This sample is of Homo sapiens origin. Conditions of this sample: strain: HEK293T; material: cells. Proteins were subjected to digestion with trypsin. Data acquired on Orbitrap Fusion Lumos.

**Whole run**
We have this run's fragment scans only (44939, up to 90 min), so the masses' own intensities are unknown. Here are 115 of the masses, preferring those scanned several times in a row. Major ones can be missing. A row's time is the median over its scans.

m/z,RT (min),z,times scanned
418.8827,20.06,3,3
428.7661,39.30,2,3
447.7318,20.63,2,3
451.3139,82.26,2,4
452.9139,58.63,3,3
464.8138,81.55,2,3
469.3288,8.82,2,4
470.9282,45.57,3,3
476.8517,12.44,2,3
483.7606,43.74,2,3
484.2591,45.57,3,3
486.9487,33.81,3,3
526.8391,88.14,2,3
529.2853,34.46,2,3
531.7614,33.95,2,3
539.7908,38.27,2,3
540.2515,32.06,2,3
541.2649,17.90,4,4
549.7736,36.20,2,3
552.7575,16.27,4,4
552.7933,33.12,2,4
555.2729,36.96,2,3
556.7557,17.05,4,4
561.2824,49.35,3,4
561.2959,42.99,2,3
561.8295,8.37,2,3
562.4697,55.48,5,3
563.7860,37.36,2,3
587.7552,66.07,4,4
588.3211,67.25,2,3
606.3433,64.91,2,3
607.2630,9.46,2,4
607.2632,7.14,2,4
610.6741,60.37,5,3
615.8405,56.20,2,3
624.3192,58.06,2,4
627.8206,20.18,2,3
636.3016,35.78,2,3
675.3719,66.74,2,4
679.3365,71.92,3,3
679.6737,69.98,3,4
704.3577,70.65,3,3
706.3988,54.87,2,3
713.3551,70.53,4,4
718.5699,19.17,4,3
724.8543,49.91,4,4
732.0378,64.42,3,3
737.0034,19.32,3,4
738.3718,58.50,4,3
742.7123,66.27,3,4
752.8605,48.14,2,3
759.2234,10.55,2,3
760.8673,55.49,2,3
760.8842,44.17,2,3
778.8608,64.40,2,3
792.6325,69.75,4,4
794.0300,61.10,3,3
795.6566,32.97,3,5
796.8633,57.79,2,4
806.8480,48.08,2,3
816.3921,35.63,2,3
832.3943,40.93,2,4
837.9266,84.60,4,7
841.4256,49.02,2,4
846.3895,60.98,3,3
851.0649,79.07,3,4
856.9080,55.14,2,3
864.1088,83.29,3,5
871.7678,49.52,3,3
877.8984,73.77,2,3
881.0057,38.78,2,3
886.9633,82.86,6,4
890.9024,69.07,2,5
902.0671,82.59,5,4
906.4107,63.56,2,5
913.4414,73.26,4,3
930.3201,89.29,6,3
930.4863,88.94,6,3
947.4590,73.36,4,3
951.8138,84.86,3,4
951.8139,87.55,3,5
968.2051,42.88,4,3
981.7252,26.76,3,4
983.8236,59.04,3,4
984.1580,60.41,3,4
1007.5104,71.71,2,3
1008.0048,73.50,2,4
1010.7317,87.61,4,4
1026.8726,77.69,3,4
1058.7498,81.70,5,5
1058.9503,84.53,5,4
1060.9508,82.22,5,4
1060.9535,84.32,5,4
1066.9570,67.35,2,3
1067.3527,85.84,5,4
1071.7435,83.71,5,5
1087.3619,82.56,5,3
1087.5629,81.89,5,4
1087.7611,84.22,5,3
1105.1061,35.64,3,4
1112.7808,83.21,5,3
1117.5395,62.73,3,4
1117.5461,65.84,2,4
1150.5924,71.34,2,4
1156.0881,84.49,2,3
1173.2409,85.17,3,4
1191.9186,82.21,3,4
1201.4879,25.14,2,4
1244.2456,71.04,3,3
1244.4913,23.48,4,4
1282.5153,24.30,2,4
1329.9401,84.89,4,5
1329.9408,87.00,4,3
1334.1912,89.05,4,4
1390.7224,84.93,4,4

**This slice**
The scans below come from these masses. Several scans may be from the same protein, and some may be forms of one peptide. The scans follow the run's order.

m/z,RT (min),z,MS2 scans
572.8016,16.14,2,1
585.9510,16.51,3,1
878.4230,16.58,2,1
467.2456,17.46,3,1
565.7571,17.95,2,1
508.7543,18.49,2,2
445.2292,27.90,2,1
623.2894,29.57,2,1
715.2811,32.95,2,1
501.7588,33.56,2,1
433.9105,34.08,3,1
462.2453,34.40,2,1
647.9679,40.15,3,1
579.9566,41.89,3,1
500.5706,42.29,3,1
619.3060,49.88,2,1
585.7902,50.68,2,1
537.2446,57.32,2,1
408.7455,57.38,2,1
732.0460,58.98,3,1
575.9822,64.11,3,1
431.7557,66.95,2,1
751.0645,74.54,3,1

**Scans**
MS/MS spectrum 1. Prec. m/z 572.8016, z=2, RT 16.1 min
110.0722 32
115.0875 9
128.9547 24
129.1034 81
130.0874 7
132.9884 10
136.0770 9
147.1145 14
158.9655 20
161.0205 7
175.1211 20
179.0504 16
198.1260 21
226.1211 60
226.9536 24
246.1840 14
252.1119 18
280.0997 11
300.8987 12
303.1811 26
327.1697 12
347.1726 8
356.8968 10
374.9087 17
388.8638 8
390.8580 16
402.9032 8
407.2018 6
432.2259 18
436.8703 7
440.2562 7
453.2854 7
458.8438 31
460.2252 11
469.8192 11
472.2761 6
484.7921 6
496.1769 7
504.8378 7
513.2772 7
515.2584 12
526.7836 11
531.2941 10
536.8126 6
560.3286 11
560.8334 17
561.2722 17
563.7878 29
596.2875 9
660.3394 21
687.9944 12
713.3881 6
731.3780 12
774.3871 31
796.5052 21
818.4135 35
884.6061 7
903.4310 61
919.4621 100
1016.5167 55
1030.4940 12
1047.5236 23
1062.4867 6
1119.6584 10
Interpretation: KLENEVEQR
Estimated confidence: almost certain, 99%
Protein: Nucleoprotein TPR (TPR, P12270)
Peak labels:
175.12 → y1
303.18 → y2
432.23 → y3
513.28 → y4-H2O
531.29 → y4
660.34 → y5
713.39 → b6
774.39 → y6
903.43 → y7
1016.52 → y8

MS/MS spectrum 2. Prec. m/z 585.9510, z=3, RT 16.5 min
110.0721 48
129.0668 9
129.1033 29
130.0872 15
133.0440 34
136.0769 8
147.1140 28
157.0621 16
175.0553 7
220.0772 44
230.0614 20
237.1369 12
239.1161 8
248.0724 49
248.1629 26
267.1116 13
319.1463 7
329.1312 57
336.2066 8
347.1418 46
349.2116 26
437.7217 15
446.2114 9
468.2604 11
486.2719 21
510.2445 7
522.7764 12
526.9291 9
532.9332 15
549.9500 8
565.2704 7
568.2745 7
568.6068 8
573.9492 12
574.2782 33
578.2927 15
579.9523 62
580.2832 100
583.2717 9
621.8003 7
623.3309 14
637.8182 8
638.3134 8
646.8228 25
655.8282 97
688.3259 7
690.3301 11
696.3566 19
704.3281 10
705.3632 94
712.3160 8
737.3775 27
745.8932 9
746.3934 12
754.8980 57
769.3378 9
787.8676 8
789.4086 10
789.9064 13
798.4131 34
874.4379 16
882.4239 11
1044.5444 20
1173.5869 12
Interpretation: C[Carbamidomethyl]SVVHEGLHNHHTTK
Estimated confidence: almost certain, 99%
Peak labels:
110.07 → imm H
129.10 → y1-H2O
130.09 → y1-NH3
133.04 → a1
147.11 → y1
220.08 → a2
230.06 → b2-H2O
237.14 → internal VH
239.12 → internal HT
248.07 → b2
248.16 → y2
267.11 → internal HE
319.15 → a3
329.13 → b3-H2O
336.21 → internal VVH
347.14 → b3
349.21 → y3
437.72 → y7^2+
446.21 → b4
468.26 → y4-H2O
486.27 → y4
510.24 → b9^2+
522.78 → y9^2+
578.29 → y10-H2O^2+
579.95 → parent-H2O^3+
580.28 → parent-NH3^3+
583.27 → b5
623.33 → y5
646.82 → y11-H2O^2+
655.83 → y11^2+
696.36 → y12-H2O^2+
704.33 → b12^2+
705.36 → y12^2+
712.32 → b6
737.38 → y6
745.89 → y13-H2O^2+
746.39 → y13-H2O^2+ isotope
754.90 → y13^2+
769.34 → b7
789.41 → y14-H2O^2+
789.91 → y14-NH3^2+
798.41 → y14^2+
874.44 → y7
882.42 → b8
1044.54 → y9
1173.59 → y10

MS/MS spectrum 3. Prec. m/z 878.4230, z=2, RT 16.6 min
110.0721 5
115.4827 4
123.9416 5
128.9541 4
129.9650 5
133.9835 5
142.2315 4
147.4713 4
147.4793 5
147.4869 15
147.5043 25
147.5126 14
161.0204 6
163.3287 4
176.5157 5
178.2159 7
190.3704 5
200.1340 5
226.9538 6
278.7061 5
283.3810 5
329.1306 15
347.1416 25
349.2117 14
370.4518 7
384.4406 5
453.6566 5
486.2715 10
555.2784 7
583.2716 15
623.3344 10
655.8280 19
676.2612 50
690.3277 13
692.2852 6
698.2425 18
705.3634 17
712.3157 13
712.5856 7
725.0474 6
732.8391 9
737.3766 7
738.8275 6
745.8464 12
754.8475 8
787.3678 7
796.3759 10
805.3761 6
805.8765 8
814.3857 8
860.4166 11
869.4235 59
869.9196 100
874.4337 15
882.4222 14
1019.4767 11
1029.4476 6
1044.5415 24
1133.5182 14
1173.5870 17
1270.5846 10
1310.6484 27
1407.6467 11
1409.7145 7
Same neutral mass as scan 2, at another charge and at about the same time. Recurring here: scan 2's y4, y5, y6, y7, y9, y10, y11^2+ and y12^2+.
Interpretation: C[Carbamidomethyl]SVVHEGLHNHHTTK
Estimated confidence: almost certain, 99%
Peak labels:
110.07 → imm H
329.13 → b3-H2O
347.14 → b3
349.21 → y3
486.27 → y4
555.28 → a5
583.27 → b5
623.33 → y5
655.83 → y11^2+
705.36 → y12^2+
712.32 → b6
737.38 → y6
745.85 → b13-H2O^2+
754.85 → b13^2+
796.38 → b14-H2O^2+
805.38 → b14^2+
805.88 → b14^2+ isotope
869.42 → parent-H2O^2+
869.92 → parent-NH3^2+
874.43 → y7
882.42 → b8
1019.48 → b9
1044.54 → y9
1133.52 → b10
1173.59 → y10
1270.58 → b11
1310.65 → y11
1407.65 → b12
1409.71 → y12

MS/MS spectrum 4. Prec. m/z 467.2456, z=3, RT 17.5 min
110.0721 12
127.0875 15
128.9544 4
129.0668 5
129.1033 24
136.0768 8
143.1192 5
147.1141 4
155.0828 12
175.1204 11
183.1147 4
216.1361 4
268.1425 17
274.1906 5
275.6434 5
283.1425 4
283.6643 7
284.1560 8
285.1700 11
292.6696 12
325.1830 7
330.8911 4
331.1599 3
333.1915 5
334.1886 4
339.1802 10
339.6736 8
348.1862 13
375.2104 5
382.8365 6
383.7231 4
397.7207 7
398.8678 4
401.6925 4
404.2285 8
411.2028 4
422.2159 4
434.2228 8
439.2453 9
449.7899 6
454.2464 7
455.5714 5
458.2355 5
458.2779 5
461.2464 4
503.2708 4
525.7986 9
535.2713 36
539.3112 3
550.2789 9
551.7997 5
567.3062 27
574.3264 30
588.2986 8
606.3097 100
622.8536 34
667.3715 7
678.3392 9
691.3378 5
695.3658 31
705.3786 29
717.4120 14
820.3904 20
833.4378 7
Interpretation: QRPGQQVATC[Carbamidomethyl]VR
Estimated confidence: almost certain, 99%
Protein: Cold shock domain-containing protein E1 (CSDE1, O75534)
Peak labels:
127.09 → internal PG-CO
155.08 → internal PG
175.12 → y1
268.14 → b2-NH3
274.19 → y2
275.64 → b5-NH3^2+
283.14 → internal PGQ
284.16 → b5^2+
285.17 → b2
339.18 → b6-H2O^2+
339.67 → b6-NH3^2+
348.19 → b6^2+
397.72 → b7^2+
411.20 → internal PGQQ
422.22 → b4-NH3
434.22 → y3
439.25 → b4
461.25 → parent-H2O^3+
535.27 → y4
539.31 → a5
550.28 → b5-NH3
567.31 → b5
588.30 → y5-H2O
606.31 → y5
667.37 → a6
678.34 → b6-NH3
695.37 → b6
705.38 → y6
833.44 → y7

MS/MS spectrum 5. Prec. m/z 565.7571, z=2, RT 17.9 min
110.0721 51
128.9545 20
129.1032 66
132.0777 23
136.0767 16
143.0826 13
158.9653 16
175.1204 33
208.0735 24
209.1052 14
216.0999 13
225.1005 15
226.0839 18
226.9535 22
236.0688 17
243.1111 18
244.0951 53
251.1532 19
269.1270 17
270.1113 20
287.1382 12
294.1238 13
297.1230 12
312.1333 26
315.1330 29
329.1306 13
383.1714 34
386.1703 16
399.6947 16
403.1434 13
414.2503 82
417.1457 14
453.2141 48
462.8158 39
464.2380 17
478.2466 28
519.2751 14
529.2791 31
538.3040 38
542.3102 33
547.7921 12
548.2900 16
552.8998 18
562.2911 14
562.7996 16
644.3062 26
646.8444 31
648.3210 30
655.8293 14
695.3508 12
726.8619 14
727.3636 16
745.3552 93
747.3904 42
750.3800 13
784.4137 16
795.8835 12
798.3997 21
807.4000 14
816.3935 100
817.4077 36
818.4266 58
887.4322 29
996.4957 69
Interpretation: GDAAATDDPAAR
Estimated confidence: almost certain, 99%
Protein: Dipeptidyl peptidase 9 (DPP9, Q86TI2)
Peak labels:
175.12 → y1
216.10 → a3
226.08 → b3-H2O
244.10 → b3
287.14 → a4
297.12 → b4-H2O
315.13 → b4
386.17 → b5
399.69 → y8-H2O^2+
414.25 → y4
529.28 → y5
644.31 → y6
745.36 → y7
816.39 → y8
887.43 → y9
Another precursor seems to contribute: SSHAVELAC[Carbamidomethyl]R, 2+, precursor 565.27. Ions: b3 312.13, b4 383.17, y4 519.28, y5 648.32, y6 747.39, y7 818.43

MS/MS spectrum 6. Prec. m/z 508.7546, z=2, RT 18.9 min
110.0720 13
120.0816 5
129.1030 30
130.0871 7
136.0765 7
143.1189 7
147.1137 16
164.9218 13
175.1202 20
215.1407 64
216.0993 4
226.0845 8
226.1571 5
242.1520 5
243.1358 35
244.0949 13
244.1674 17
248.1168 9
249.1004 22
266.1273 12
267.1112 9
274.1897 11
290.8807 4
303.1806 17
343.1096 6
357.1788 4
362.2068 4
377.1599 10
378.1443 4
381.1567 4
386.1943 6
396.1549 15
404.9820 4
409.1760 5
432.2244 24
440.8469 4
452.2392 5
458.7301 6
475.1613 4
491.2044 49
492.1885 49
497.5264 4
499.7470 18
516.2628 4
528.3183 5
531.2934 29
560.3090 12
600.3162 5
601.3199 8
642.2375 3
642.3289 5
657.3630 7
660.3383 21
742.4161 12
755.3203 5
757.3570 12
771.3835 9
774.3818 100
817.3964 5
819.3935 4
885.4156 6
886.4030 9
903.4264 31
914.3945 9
Compared with scan 1, the neutral mass is about 128.09 Da lighter. Shared peaks include that scan's y1, y2, y3, y4, y5, y6 and y7.
Interpretation: LENEVEQR
Estimated confidence: almost certain, 99%
Protein: Nucleoprotein TPR (TPR, P12270)
Peak labels:
175.12 → y1
215.14 → a2
216.10 → internal EN-CO
226.08 → internal EN-H2O
243.14 → b2
244.09 → internal EN
303.18 → y2
357.18 → b3
432.22 → y3
531.29 → y4
642.33 → y5-H2O
660.34 → y5
757.36 → y6-NH3
774.38 → y6
885.42 → y7-H2O
886.40 → y7-NH3
903.43 → y7

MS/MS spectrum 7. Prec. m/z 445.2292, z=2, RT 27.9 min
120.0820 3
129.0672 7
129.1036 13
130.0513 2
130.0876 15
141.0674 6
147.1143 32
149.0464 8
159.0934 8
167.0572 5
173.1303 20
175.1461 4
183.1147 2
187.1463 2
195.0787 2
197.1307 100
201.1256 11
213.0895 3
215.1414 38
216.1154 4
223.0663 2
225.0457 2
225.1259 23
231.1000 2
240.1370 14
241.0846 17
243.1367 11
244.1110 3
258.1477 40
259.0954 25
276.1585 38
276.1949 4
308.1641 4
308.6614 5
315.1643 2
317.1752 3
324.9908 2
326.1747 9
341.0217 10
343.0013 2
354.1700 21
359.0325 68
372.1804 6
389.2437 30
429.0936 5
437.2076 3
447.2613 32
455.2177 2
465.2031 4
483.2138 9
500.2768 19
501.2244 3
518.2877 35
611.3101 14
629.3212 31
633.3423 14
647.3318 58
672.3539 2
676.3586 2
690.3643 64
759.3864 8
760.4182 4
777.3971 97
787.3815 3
Interpretation: EIEELEK
Estimated confidence: almost certain, 98%
Protein: Structural maintenance of chromosomes protein 2 (SMC2, O95347) (or a close relative)
Peak labels:
129.10 → y1-H2O
130.09 → y1-NH3
147.11 → y1
215.14 → a2
225.13 → b2-H2O
231.10 → internal EE-CO
241.08 → internal EE-H2O
243.14 → b2
258.15 → y2-H2O
259.10 → internal EE
276.16 → y2
315.16 → y5-H2O^2+
354.17 → b3-H2O
372.18 → b3
389.24 → y3
483.21 → b4-H2O
500.28 → y4-H2O
501.22 → b4
518.29 → y4
629.32 → y5-H2O
647.33 → y5
760.42 → y6

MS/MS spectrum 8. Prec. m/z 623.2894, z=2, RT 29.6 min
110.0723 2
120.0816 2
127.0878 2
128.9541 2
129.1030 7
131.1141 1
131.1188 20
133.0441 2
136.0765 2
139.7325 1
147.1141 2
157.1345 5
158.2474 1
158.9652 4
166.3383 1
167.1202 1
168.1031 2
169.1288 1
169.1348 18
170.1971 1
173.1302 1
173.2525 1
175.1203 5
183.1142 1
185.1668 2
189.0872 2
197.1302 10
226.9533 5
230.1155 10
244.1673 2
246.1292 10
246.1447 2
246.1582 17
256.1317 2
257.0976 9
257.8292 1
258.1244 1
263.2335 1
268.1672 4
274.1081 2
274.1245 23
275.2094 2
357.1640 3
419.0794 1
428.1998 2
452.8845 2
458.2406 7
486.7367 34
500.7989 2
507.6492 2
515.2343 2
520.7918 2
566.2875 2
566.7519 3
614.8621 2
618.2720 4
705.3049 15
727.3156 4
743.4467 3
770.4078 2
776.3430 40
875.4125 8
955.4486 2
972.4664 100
Interpretation: LC[Carbamidomethyl]PVASC[Carbamidomethyl]PDAR
Estimated confidence: almost certain, 99%
Protein: Leucine-rich repeat and WD repeat-containing protein 1 (LRWD1, Q9UFC0)
Peak labels:
133.04 → imm C(cam)
169.13 → internal PV-CO
175.12 → y1
197.13 → internal PV
246.13 → a2
246.16 → y2
268.17 → internal PVA
274.12 → b2
357.16 → internal C[Carbamidomethyl]PV
428.20 → internal C[Carbamidomethyl]PVA
458.24 → y4
486.74 → y9^2+
515.23 → internal PVASC[Carbamidomethyl]
566.75 → y10^2+
618.27 → y5
705.30 → y6
776.34 → y7
875.41 → y8
972.47 → y9

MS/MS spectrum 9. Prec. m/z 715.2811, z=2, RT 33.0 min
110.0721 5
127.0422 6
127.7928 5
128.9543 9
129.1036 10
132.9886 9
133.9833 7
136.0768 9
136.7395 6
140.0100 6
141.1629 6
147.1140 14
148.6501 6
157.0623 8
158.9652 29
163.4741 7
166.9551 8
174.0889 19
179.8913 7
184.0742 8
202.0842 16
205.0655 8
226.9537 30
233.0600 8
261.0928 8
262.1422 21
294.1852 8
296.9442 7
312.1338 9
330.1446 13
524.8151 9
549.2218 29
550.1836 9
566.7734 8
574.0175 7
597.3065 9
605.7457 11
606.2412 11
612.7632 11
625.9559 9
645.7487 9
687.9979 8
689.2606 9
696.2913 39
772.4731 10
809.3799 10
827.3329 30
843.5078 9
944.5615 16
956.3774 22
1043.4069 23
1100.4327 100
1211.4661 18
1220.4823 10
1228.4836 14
Interpretation: NSQGSEMFGDDDK
Estimated confidence: almost certain, 99%
Protein: Desmoplakin (DSP, P15924)
Peak labels:
129.10 → y1-H2O
147.11 → y1
174.09 → a2
184.07 → b2-H2O
202.08 → b2
261.09 → internal EM
262.14 → y2
312.13 → b3-H2O
330.14 → b3
549.22 → y5
605.75 → y11-H2O^2+
606.24 → y11-NH3^2+
696.29 → y6
827.33 → y7
956.38 → y8
1043.41 → y9
1100.43 → y10
1211.47 → y11-NH3
1228.48 → y11

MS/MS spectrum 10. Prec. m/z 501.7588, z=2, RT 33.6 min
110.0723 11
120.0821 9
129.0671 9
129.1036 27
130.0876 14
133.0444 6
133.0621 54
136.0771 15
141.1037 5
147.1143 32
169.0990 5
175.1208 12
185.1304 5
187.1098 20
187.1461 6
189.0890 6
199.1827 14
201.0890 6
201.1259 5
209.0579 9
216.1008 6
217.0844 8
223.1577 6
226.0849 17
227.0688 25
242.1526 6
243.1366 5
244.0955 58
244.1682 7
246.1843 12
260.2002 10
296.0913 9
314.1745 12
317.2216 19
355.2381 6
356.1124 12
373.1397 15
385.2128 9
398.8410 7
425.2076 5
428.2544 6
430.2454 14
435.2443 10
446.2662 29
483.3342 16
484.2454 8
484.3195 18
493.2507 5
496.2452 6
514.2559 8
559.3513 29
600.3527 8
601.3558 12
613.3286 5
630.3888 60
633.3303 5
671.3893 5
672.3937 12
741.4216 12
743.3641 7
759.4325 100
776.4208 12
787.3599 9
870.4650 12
Interpretation: DQEALEAVK
Estimated confidence: almost certain, 99%
Protein: Structural maintenance of chromosomes protein 2 (SMC2, O95347)
Peak labels:
129.10 → y1-H2O
130.09 → y1-NH3
147.11 → y1
185.13 → internal AL
201.09 → internal EA
216.10 → a2
226.08 → b2-H2O
227.07 → b2-NH3
243.14 → internal LE
244.10 → b2
246.18 → y2
314.17 → internal EAL
317.22 → y3
356.11 → b3-NH3
373.14 → b3
385.21 → internal ALEA
428.25 → y4-H2O
435.24 → y8-H2O^2+
446.27 → y4
493.25 → parent-NH3^2+
559.35 → y5
630.39 → y6
741.42 → y7-H2O
759.43 → y7
870.47 → y8-NH3

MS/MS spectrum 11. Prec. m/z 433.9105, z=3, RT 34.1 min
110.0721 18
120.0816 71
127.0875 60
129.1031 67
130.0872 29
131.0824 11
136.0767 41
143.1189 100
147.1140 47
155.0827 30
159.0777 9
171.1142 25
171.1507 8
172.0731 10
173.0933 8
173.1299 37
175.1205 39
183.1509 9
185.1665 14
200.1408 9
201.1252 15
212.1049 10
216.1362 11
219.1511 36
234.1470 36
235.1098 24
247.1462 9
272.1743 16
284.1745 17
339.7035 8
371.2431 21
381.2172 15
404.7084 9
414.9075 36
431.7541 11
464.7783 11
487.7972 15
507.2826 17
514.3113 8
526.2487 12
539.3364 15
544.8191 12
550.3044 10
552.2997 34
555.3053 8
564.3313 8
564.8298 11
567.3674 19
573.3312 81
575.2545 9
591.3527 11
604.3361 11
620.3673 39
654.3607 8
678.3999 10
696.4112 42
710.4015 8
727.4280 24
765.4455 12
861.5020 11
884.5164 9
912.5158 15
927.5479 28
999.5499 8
Interpretation: GPGNLNRPIFSK
Estimated confidence: almost certain, 99%
Protein: Midasin (MDN1, Q9NU22)
Peak labels:
120.08 → imm F
127.09 → a2
129.10 → y1-H2O
130.09 → y1-NH3
147.11 → y1
155.08 → b2
212.10 → b3
216.14 → y2-H2O
234.15 → y2
381.22 → y3
414.91 → y11^3+
487.80 → y8^2+
544.82 → y9^2+
573.33 → y10^2+
591.35 → y5
861.50 → y7

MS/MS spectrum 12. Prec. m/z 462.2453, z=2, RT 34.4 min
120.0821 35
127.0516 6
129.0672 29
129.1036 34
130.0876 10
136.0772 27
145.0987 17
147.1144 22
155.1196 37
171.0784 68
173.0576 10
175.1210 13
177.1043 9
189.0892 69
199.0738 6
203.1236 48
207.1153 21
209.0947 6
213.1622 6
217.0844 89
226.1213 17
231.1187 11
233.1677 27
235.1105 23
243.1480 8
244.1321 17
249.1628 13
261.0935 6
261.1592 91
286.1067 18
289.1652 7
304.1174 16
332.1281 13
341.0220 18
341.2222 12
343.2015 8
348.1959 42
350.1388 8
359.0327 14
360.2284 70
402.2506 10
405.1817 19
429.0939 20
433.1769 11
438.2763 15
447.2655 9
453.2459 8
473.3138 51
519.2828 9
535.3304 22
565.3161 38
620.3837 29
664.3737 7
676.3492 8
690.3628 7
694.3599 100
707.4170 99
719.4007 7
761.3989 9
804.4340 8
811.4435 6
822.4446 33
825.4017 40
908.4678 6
Interpretation: DTSFIVNK
Estimated confidence: about even, 55%
Alternatives: DSTFIVNK [less likely, 20%]
These differ by one swap of neighbours.
Peak labels, assuming the first:
120.08 → imm F
129.10 → y1-H2O
130.09 → y1-NH3
147.11 → y1
189.09 → a2
199.07 → b2-H2O
207.12 → internal SF-CO
213.16 → internal IV
217.08 → b2
235.11 → internal SF
243.15 → y2-H2O
244.13 → y2-NH3
261.16 → y2
286.11 → b3-H2O
304.12 → b3
343.20 → y3-NH3
348.20 → internal SFI
360.23 → y3
433.18 → b4-H2O
447.27 → internal SFIV
453.25 → parent-H2O^2+
473.31 → y4
620.38 → y5
707.42 → y6
Another precursor seems to contribute: VMEYINR, 2+, precursor 462.73. Ions: y1 175.12, b2 231.12, y2 289.17, y3 402.25, y4 565.32, y5 694.36, y6 825.40

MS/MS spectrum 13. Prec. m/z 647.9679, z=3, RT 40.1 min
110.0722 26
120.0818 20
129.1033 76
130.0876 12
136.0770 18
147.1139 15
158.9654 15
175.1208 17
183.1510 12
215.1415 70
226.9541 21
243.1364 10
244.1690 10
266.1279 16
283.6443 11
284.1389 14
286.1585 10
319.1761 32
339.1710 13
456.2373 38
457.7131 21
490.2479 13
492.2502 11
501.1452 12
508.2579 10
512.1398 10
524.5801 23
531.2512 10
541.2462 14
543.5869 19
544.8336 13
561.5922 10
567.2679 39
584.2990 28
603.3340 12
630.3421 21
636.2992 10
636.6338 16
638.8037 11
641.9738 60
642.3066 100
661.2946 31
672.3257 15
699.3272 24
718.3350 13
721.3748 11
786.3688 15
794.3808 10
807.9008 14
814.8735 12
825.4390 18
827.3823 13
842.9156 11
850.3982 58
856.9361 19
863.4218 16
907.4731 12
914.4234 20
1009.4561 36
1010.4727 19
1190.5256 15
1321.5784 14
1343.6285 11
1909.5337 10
Interpretation: EIAGHIMEFSQDQHGSR
Estimated confidence: almost certain, 99%
Protein: Pumilio homolog 1 (PUM1, Q14671)
Peak labels:
110.07 → imm H
120.08 → imm F
175.12 → y1
215.14 → a2
243.14 → b2
266.13 → internal QH
283.64 → y5-H2O^2+
284.14 → y5-NH3^2+
319.18 → y3
456.24 → y4
457.71 → y8^2+
490.25 → b5-H2O
508.26 → b5
531.25 → y9^2+
543.59 → y14^3+
567.27 → y5-NH3
584.30 → y5
603.33 → b6-H2O
641.97 → parent-H2O^3+
642.31 → parent-NH3^3+
661.29 → y11^2+
699.33 → y6
786.37 → y13^2+
814.87 → y14^2+
827.38 → y7
850.40 → y15^2+
863.42 → b8-H2O
914.42 → y8
1010.47 → b9-H2O
1190.53 → y10
1321.58 → y11

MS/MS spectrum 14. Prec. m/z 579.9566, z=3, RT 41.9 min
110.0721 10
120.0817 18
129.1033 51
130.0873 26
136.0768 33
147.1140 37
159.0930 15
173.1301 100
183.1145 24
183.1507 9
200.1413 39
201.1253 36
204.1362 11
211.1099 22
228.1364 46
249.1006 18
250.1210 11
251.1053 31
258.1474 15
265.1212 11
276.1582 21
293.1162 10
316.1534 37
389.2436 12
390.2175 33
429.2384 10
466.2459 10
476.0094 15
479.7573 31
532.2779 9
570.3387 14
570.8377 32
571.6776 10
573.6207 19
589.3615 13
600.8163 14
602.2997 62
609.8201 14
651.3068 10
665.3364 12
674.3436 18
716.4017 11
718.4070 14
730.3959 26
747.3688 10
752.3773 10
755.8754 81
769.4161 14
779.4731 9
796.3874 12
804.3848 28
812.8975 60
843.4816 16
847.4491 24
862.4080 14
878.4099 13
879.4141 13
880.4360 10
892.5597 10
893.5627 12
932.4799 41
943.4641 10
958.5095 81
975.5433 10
Interpretation: LNYEENKEESLLEK
Estimated confidence: almost certain, 99%
Protein: Structural maintenance of chromosomes protein 2 (SMC2, O95347)
Peak labels:
129.10 → y1-H2O
130.09 → y1-NH3
136.08 → imm Y
147.11 → y1
200.14 → a2
211.11 → b2-NH3
228.14 → b2
258.15 → y2-H2O
265.12 → internal YE-CO
276.16 → y2
293.12 → internal YE
389.24 → y3
589.36 → y5
600.82 → y10-H2O^2+
609.82 → y10^2+
665.34 → y11-H2O^2+
674.34 → y11^2+
718.41 → y6
747.37 → y12-NH3^2+
755.88 → y12^2+
796.39 → b13^2+
804.38 → y13-NH3^2+
812.90 → y13^2+
847.45 → y7
975.54 → y8
Another precursor seems to contribute: TVDLKPDWGK, 2+, precursor 579.81. Ions: b2 201.13, y2 204.14, b3 316.15, y3 390.22, b4 429.24, y5 602.30, y6 730.40, b7 769.42, y7 843.48, y8 958.51

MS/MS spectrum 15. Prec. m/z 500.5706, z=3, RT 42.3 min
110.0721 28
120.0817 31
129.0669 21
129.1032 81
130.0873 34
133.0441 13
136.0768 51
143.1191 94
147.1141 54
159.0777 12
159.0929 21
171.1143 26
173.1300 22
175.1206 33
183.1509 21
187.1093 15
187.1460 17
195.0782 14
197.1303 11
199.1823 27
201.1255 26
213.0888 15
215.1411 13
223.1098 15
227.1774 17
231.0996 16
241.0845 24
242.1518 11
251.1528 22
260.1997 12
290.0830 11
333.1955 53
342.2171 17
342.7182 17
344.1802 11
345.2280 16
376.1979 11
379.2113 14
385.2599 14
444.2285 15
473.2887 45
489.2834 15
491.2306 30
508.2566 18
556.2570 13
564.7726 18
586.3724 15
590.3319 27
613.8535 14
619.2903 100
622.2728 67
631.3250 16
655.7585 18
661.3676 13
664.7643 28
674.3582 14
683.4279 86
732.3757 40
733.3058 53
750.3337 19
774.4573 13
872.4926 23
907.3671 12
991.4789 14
Interpretation: EELHQLQC[Carbamidomethyl]EWK
Estimated confidence: almost certain, 99%
Protein: Midasin (MDN1, Q9NU22)
Peak labels:
110.07 → imm H
129.10 → y1-H2O
130.09 → y1-NH3
133.04 → imm C(cam)
147.11 → y1
159.09 → imm W
223.11 → y3-NH3^2+
231.10 → a2
241.08 → b2-H2O
333.20 → y2
379.21 → internal LHQ
444.23 → y3-H2O
491.23 → b4-H2O
508.26 → internal ELHQ
556.26 → y8-NH3^2+
564.77 → y8^2+
619.29 → b5-H2O
622.27 → y4
732.38 → b6-H2O
733.31 → y5-NH3
750.33 → y5
991.48 → y7

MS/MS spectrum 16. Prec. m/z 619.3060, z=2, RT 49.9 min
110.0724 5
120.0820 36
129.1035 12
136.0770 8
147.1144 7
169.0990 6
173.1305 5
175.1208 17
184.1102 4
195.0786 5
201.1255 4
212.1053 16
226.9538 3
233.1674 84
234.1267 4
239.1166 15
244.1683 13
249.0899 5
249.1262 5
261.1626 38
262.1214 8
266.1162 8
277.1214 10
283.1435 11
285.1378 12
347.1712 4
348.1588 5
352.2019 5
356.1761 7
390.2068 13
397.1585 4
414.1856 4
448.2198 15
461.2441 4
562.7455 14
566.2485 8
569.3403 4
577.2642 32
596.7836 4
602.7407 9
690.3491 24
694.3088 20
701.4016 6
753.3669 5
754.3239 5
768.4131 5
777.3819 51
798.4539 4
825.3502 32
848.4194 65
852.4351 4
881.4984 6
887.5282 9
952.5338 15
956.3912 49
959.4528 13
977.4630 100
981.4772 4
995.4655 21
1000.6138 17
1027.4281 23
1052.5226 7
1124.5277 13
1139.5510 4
Interpretation: LFEASIETGDR
Estimated confidence: almost certain, 99%
Protein: Cytosol aminopeptidase (LAP3, P28838)
Peak labels:
120.08 → imm F
173.13 → internal SI-CO
175.12 → y1
201.13 → internal SI
233.17 → a2
249.13 → internal FE-CO
261.16 → b2
277.12 → internal FE
347.17 → y3
348.16 → internal FEA
390.21 → b3
448.22 → y4
461.24 → b4
577.26 → y5
690.35 → y6
777.38 → y7
848.42 → y8
959.45 → y9-H2O
977.46 → y9
1124.53 → y10
Another precursor seems to contribute: NPAMMQEMMR, 2+, precursor 619.76. Ions: b2 212.11, b3 283.14, b4 414.19, y4 566.25, y5 694.31, y6 825.35, y7 956.39, y8 1027.43

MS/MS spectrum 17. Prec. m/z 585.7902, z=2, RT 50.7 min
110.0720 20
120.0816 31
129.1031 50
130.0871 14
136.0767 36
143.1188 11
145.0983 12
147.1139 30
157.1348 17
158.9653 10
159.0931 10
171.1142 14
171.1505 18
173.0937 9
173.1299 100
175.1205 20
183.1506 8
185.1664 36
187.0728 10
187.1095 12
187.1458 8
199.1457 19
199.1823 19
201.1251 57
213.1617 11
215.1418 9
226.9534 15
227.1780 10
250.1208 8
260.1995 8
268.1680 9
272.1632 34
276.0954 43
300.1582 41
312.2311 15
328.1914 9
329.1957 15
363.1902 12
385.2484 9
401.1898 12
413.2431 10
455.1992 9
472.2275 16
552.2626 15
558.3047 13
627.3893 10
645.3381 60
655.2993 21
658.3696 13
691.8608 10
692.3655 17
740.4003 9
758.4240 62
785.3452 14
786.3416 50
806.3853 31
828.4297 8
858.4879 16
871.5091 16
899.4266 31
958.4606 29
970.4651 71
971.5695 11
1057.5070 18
Interpretation: SLALMYESEK
Estimated confidence: almost certain, 99%
Protein: Synaptosomal-associated protein 29 (SNAP29, O95721)
Peak labels:
129.10 → y1-H2O
130.09 → y1-NH3
136.08 → imm Y
147.11 → y1
173.13 → a2
201.13 → b2
272.16 → b3
363.19 → y3
385.25 → b4
655.30 → y5
786.34 → y6
899.43 → y7
970.47 → y8
Another precursor seems to contribute: ADLLLSTQPGR, 2+, precursor 585.83. Ions: y1 175.12, b2 187.07, b3 300.16, y3 329.20, b4 413.24, y5 558.30, y6 645.34, y7 758.42, y8 871.51

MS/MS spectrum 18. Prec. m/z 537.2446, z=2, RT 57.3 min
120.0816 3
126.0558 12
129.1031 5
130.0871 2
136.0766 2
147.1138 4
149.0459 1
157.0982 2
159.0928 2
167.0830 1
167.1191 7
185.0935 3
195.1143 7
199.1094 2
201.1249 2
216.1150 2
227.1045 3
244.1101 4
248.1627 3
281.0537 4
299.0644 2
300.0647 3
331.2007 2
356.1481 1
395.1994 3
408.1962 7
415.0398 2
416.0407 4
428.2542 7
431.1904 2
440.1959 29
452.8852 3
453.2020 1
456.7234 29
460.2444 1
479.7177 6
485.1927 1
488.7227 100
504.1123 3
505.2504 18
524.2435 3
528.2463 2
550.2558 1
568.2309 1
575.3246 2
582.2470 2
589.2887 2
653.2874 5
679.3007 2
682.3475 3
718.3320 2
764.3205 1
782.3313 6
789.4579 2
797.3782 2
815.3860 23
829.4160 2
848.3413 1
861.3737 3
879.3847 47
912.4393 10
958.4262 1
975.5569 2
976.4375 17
Interpretation: PPPEEEM[Oxidation]TK
Estimated confidence: almost certain, 99%
Peak labels:
129.10 → y1-H2O
130.09 → y1-NH3
147.11 → y1
167.12 → a2
195.11 → b2
199.11 → internal PE-CO
227.10 → internal PE
248.16 → y2
331.20 → y3-CH4SO
356.15 → internal PEE
395.20 → y3
408.20 → y7-CH4SO^2+
431.19 → y7-H2O^2+
440.20 → y7^2+
453.20 → internal PPEE
456.72 → y8-CH4SO^2+
460.24 → y4-CH4SO
479.72 → y8-H2O^2+
485.19 → internal PEEE
488.72 → y8^2+
505.25 → parent-CH4SO^2+
524.24 → y4
528.25 → parent-H2O^2+
550.26 → b5
582.25 → internal PPEEE
589.29 → y5-CH4SO
653.29 → y5
679.30 → b6
718.33 → y6-CH4SO
764.32 → y6-H2O
782.33 → y6
815.39 → y7-CH4SO
861.37 → y7-H2O
879.38 → y7
912.44 → y8-CH4SO
958.43 → y8-H2O
976.44 → y8

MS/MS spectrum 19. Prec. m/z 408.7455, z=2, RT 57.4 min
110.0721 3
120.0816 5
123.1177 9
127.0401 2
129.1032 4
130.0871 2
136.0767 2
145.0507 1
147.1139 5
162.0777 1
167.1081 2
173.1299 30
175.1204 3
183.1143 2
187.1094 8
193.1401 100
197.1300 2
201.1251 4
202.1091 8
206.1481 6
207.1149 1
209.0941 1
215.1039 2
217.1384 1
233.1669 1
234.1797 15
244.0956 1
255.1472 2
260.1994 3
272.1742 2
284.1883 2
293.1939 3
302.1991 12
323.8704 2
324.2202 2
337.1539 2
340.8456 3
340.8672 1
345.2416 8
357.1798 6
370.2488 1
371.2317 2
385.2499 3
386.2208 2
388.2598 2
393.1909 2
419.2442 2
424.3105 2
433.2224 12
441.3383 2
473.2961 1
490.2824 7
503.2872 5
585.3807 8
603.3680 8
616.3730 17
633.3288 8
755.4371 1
Interpretation: SLLDQLK
Estimated confidence: almost certain, 98%
Protein: N-alpha-acetyltransferase 25, NatB auxiliary subunit (NAA25, Q14CX7)
Peak labels:
129.10 → y1-H2O
130.09 → y1-NH3
147.11 → y1
173.13 → a2
183.11 → b2-H2O
201.13 → b2
260.20 → y2
357.18 → internal LDQ
370.25 → y3-H2O
371.23 → y3-NH3
388.26 → y3
503.29 → y4
616.37 → y5

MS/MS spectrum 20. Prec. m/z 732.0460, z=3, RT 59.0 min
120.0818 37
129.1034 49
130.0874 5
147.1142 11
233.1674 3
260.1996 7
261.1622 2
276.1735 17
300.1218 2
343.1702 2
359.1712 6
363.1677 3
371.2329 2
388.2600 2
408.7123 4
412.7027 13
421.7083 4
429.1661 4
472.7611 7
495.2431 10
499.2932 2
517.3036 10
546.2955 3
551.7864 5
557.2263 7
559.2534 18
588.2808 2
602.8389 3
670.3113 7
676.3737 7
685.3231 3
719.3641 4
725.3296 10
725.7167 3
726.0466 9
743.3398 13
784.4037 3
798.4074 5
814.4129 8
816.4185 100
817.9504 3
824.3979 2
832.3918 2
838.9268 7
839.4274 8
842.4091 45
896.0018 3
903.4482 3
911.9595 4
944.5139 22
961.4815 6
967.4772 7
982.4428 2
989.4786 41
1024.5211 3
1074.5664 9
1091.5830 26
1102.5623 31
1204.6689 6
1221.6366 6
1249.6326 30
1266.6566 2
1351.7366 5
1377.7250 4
Interpretation: KLGADDVIDYKSGSVEEQLK
Estimated confidence: about even, 60%
Protein: NAD(P)H oxidoreductase RTN4IP1, mitochondrial (RTN4IP1, Q8WWV3), if the peptide is right
Peak labels:
129.10 → y1-H2O
130.09 → y1-NH3
147.11 → y1
260.20 → y2
371.23 → y3-NH3
388.26 → y3
499.29 → y4-H2O
517.30 → y4
726.05 → parent-H2O^3+
839.43 → b16^2+
1024.52 → b19^2+

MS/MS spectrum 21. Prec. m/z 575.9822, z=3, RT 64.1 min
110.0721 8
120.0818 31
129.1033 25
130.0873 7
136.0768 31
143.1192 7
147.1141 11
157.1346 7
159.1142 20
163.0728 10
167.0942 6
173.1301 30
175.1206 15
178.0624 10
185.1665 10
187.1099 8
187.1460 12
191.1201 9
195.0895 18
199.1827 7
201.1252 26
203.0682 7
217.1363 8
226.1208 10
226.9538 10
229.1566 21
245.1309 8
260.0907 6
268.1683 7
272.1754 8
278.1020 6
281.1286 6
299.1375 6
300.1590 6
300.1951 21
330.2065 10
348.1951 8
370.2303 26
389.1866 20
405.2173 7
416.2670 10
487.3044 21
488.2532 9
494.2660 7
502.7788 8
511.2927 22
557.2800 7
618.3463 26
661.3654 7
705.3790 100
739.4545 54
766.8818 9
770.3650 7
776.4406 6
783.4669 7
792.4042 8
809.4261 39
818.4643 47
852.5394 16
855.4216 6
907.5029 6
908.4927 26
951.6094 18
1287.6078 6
Interpretation: DKPVAPSNVLSMAQLR
Estimated confidence: almost certain, 99%
Protein: DNA-directed RNA polymerase III subunit RPC5 (POLR3E, Q9NVU0)
Peak labels:
175.12 → y1
226.12 → b2-H2O
268.17 → internal PVA
281.13 → internal PSN-H2O
299.14 → internal PSN
300.20 → internal VLS
348.20 → b7^2+
405.22 → b8^2+
416.27 → y3
487.30 → y4
494.27 → b5-NH3
502.78 → b10-NH3^2+
511.29 → b5
618.35 → y5
705.38 → y6
792.40 → b8-NH3
809.43 → b8
818.46 → y7
908.49 → b9

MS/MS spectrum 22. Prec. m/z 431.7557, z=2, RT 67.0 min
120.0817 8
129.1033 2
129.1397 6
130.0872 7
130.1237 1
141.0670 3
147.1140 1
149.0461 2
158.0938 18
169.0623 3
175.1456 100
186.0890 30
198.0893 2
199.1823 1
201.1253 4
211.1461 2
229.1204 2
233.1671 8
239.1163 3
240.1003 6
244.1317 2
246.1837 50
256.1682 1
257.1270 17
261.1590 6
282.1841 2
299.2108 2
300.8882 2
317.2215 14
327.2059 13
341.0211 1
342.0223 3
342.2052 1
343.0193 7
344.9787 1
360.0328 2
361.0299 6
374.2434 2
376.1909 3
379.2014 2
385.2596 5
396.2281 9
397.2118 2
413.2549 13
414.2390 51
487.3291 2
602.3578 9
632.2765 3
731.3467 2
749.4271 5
Interpretation: LFDLLNK
Estimated confidence: highly likely, 90%
Protein: Kinesin-like protein KIF2C (KIF2C, Q99661)
Peak labels:
120.08 → imm F
129.10 → y1-H2O
130.09 → y1-NH3
147.11 → y1
233.17 → a2
244.13 → y2-NH3
261.16 → b2
374.24 → y3
376.19 → b3
487.33 → y4
602.36 → b5
749.43 → y6

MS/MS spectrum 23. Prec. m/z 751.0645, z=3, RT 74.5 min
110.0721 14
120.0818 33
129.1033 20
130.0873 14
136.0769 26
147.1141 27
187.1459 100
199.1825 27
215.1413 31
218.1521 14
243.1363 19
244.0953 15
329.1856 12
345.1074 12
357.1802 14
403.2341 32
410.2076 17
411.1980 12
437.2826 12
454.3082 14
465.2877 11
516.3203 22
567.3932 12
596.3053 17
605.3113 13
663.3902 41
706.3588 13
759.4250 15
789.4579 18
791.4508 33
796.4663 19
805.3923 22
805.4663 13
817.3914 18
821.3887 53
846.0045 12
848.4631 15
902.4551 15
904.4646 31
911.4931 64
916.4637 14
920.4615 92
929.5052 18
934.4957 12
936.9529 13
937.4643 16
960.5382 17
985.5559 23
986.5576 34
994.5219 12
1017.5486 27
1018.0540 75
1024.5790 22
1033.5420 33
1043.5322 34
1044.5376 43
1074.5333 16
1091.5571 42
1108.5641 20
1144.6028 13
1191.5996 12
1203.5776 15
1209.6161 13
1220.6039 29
Interpretation: unknown

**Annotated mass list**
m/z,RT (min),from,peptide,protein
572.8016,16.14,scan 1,KLENEVEQR,TPR
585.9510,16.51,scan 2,C[Carbamidomethyl]SVVHEGLHNHHTTK,-
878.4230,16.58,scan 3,C[Carbamidomethyl]SVVHEGLHNHHTTK,-
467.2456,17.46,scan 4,QRPGQQVATC[Carbamidomethyl]VR,CSDE1
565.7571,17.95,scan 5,GDAAATDDPAAR,DPP9
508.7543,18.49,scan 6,LENEVEQR,TPR
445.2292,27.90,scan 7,EIEELEK,SMC2 (or a close relative)
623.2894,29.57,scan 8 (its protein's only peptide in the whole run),LC[Carbamidomethyl]PVASC[Carbamidomethyl]PDAR,LRWD1 (rests on one peptide)
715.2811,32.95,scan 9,NSQGSEMFGDDDK,DSP
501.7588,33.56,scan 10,DQEALEAVK,SMC2
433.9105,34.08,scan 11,GPGNLNRPIFSK,MDN1
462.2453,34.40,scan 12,DTSFIVNK (uncertain),-
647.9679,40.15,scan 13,EIAGHIMEFSQDQHGSR,PUM1
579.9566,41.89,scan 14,LNYEENKEESLLEK,SMC2
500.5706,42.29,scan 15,EELHQLQC[Carbamidomethyl]EWK,MDN1
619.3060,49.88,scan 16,LFEASIETGDR,LAP3
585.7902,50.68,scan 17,SLALMYESEK,SNAP29
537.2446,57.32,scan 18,PPPEEEM[Oxidation]TK,-
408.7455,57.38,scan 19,SLLDQLK,NAA25
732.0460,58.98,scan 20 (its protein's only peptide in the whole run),KLGADDVIDYKSGSVEEQLK (uncertain),"RTN4IP1, if the peptide is right (rests on one peptide)"
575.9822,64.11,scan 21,DKPVAPSNVLSMAQLR,POLR3E
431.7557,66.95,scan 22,LFDLLNK,KIF2C
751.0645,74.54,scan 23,not assigned,-

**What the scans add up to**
- Scans 1 and 6: 2 peptides of Nucleoprotein TPR (TPR, P12270). These scans cover residues 854-862 of its 2363 residues.
- Scans 7, 10 and 14: 3 peptides of Structural maintenance of chromosomes protein 2 (SMC2, O95347). These scans cover residues 280-286, 447-455 and 468-481 of its 1197 residues. 1 of the peptides could also come from a close relative.
- Scans 11 and 15: 2 peptides of Midasin (MDN1, Q9NU22). These scans cover residues 3057-3068 and 3256-3266 of its 5596 residues.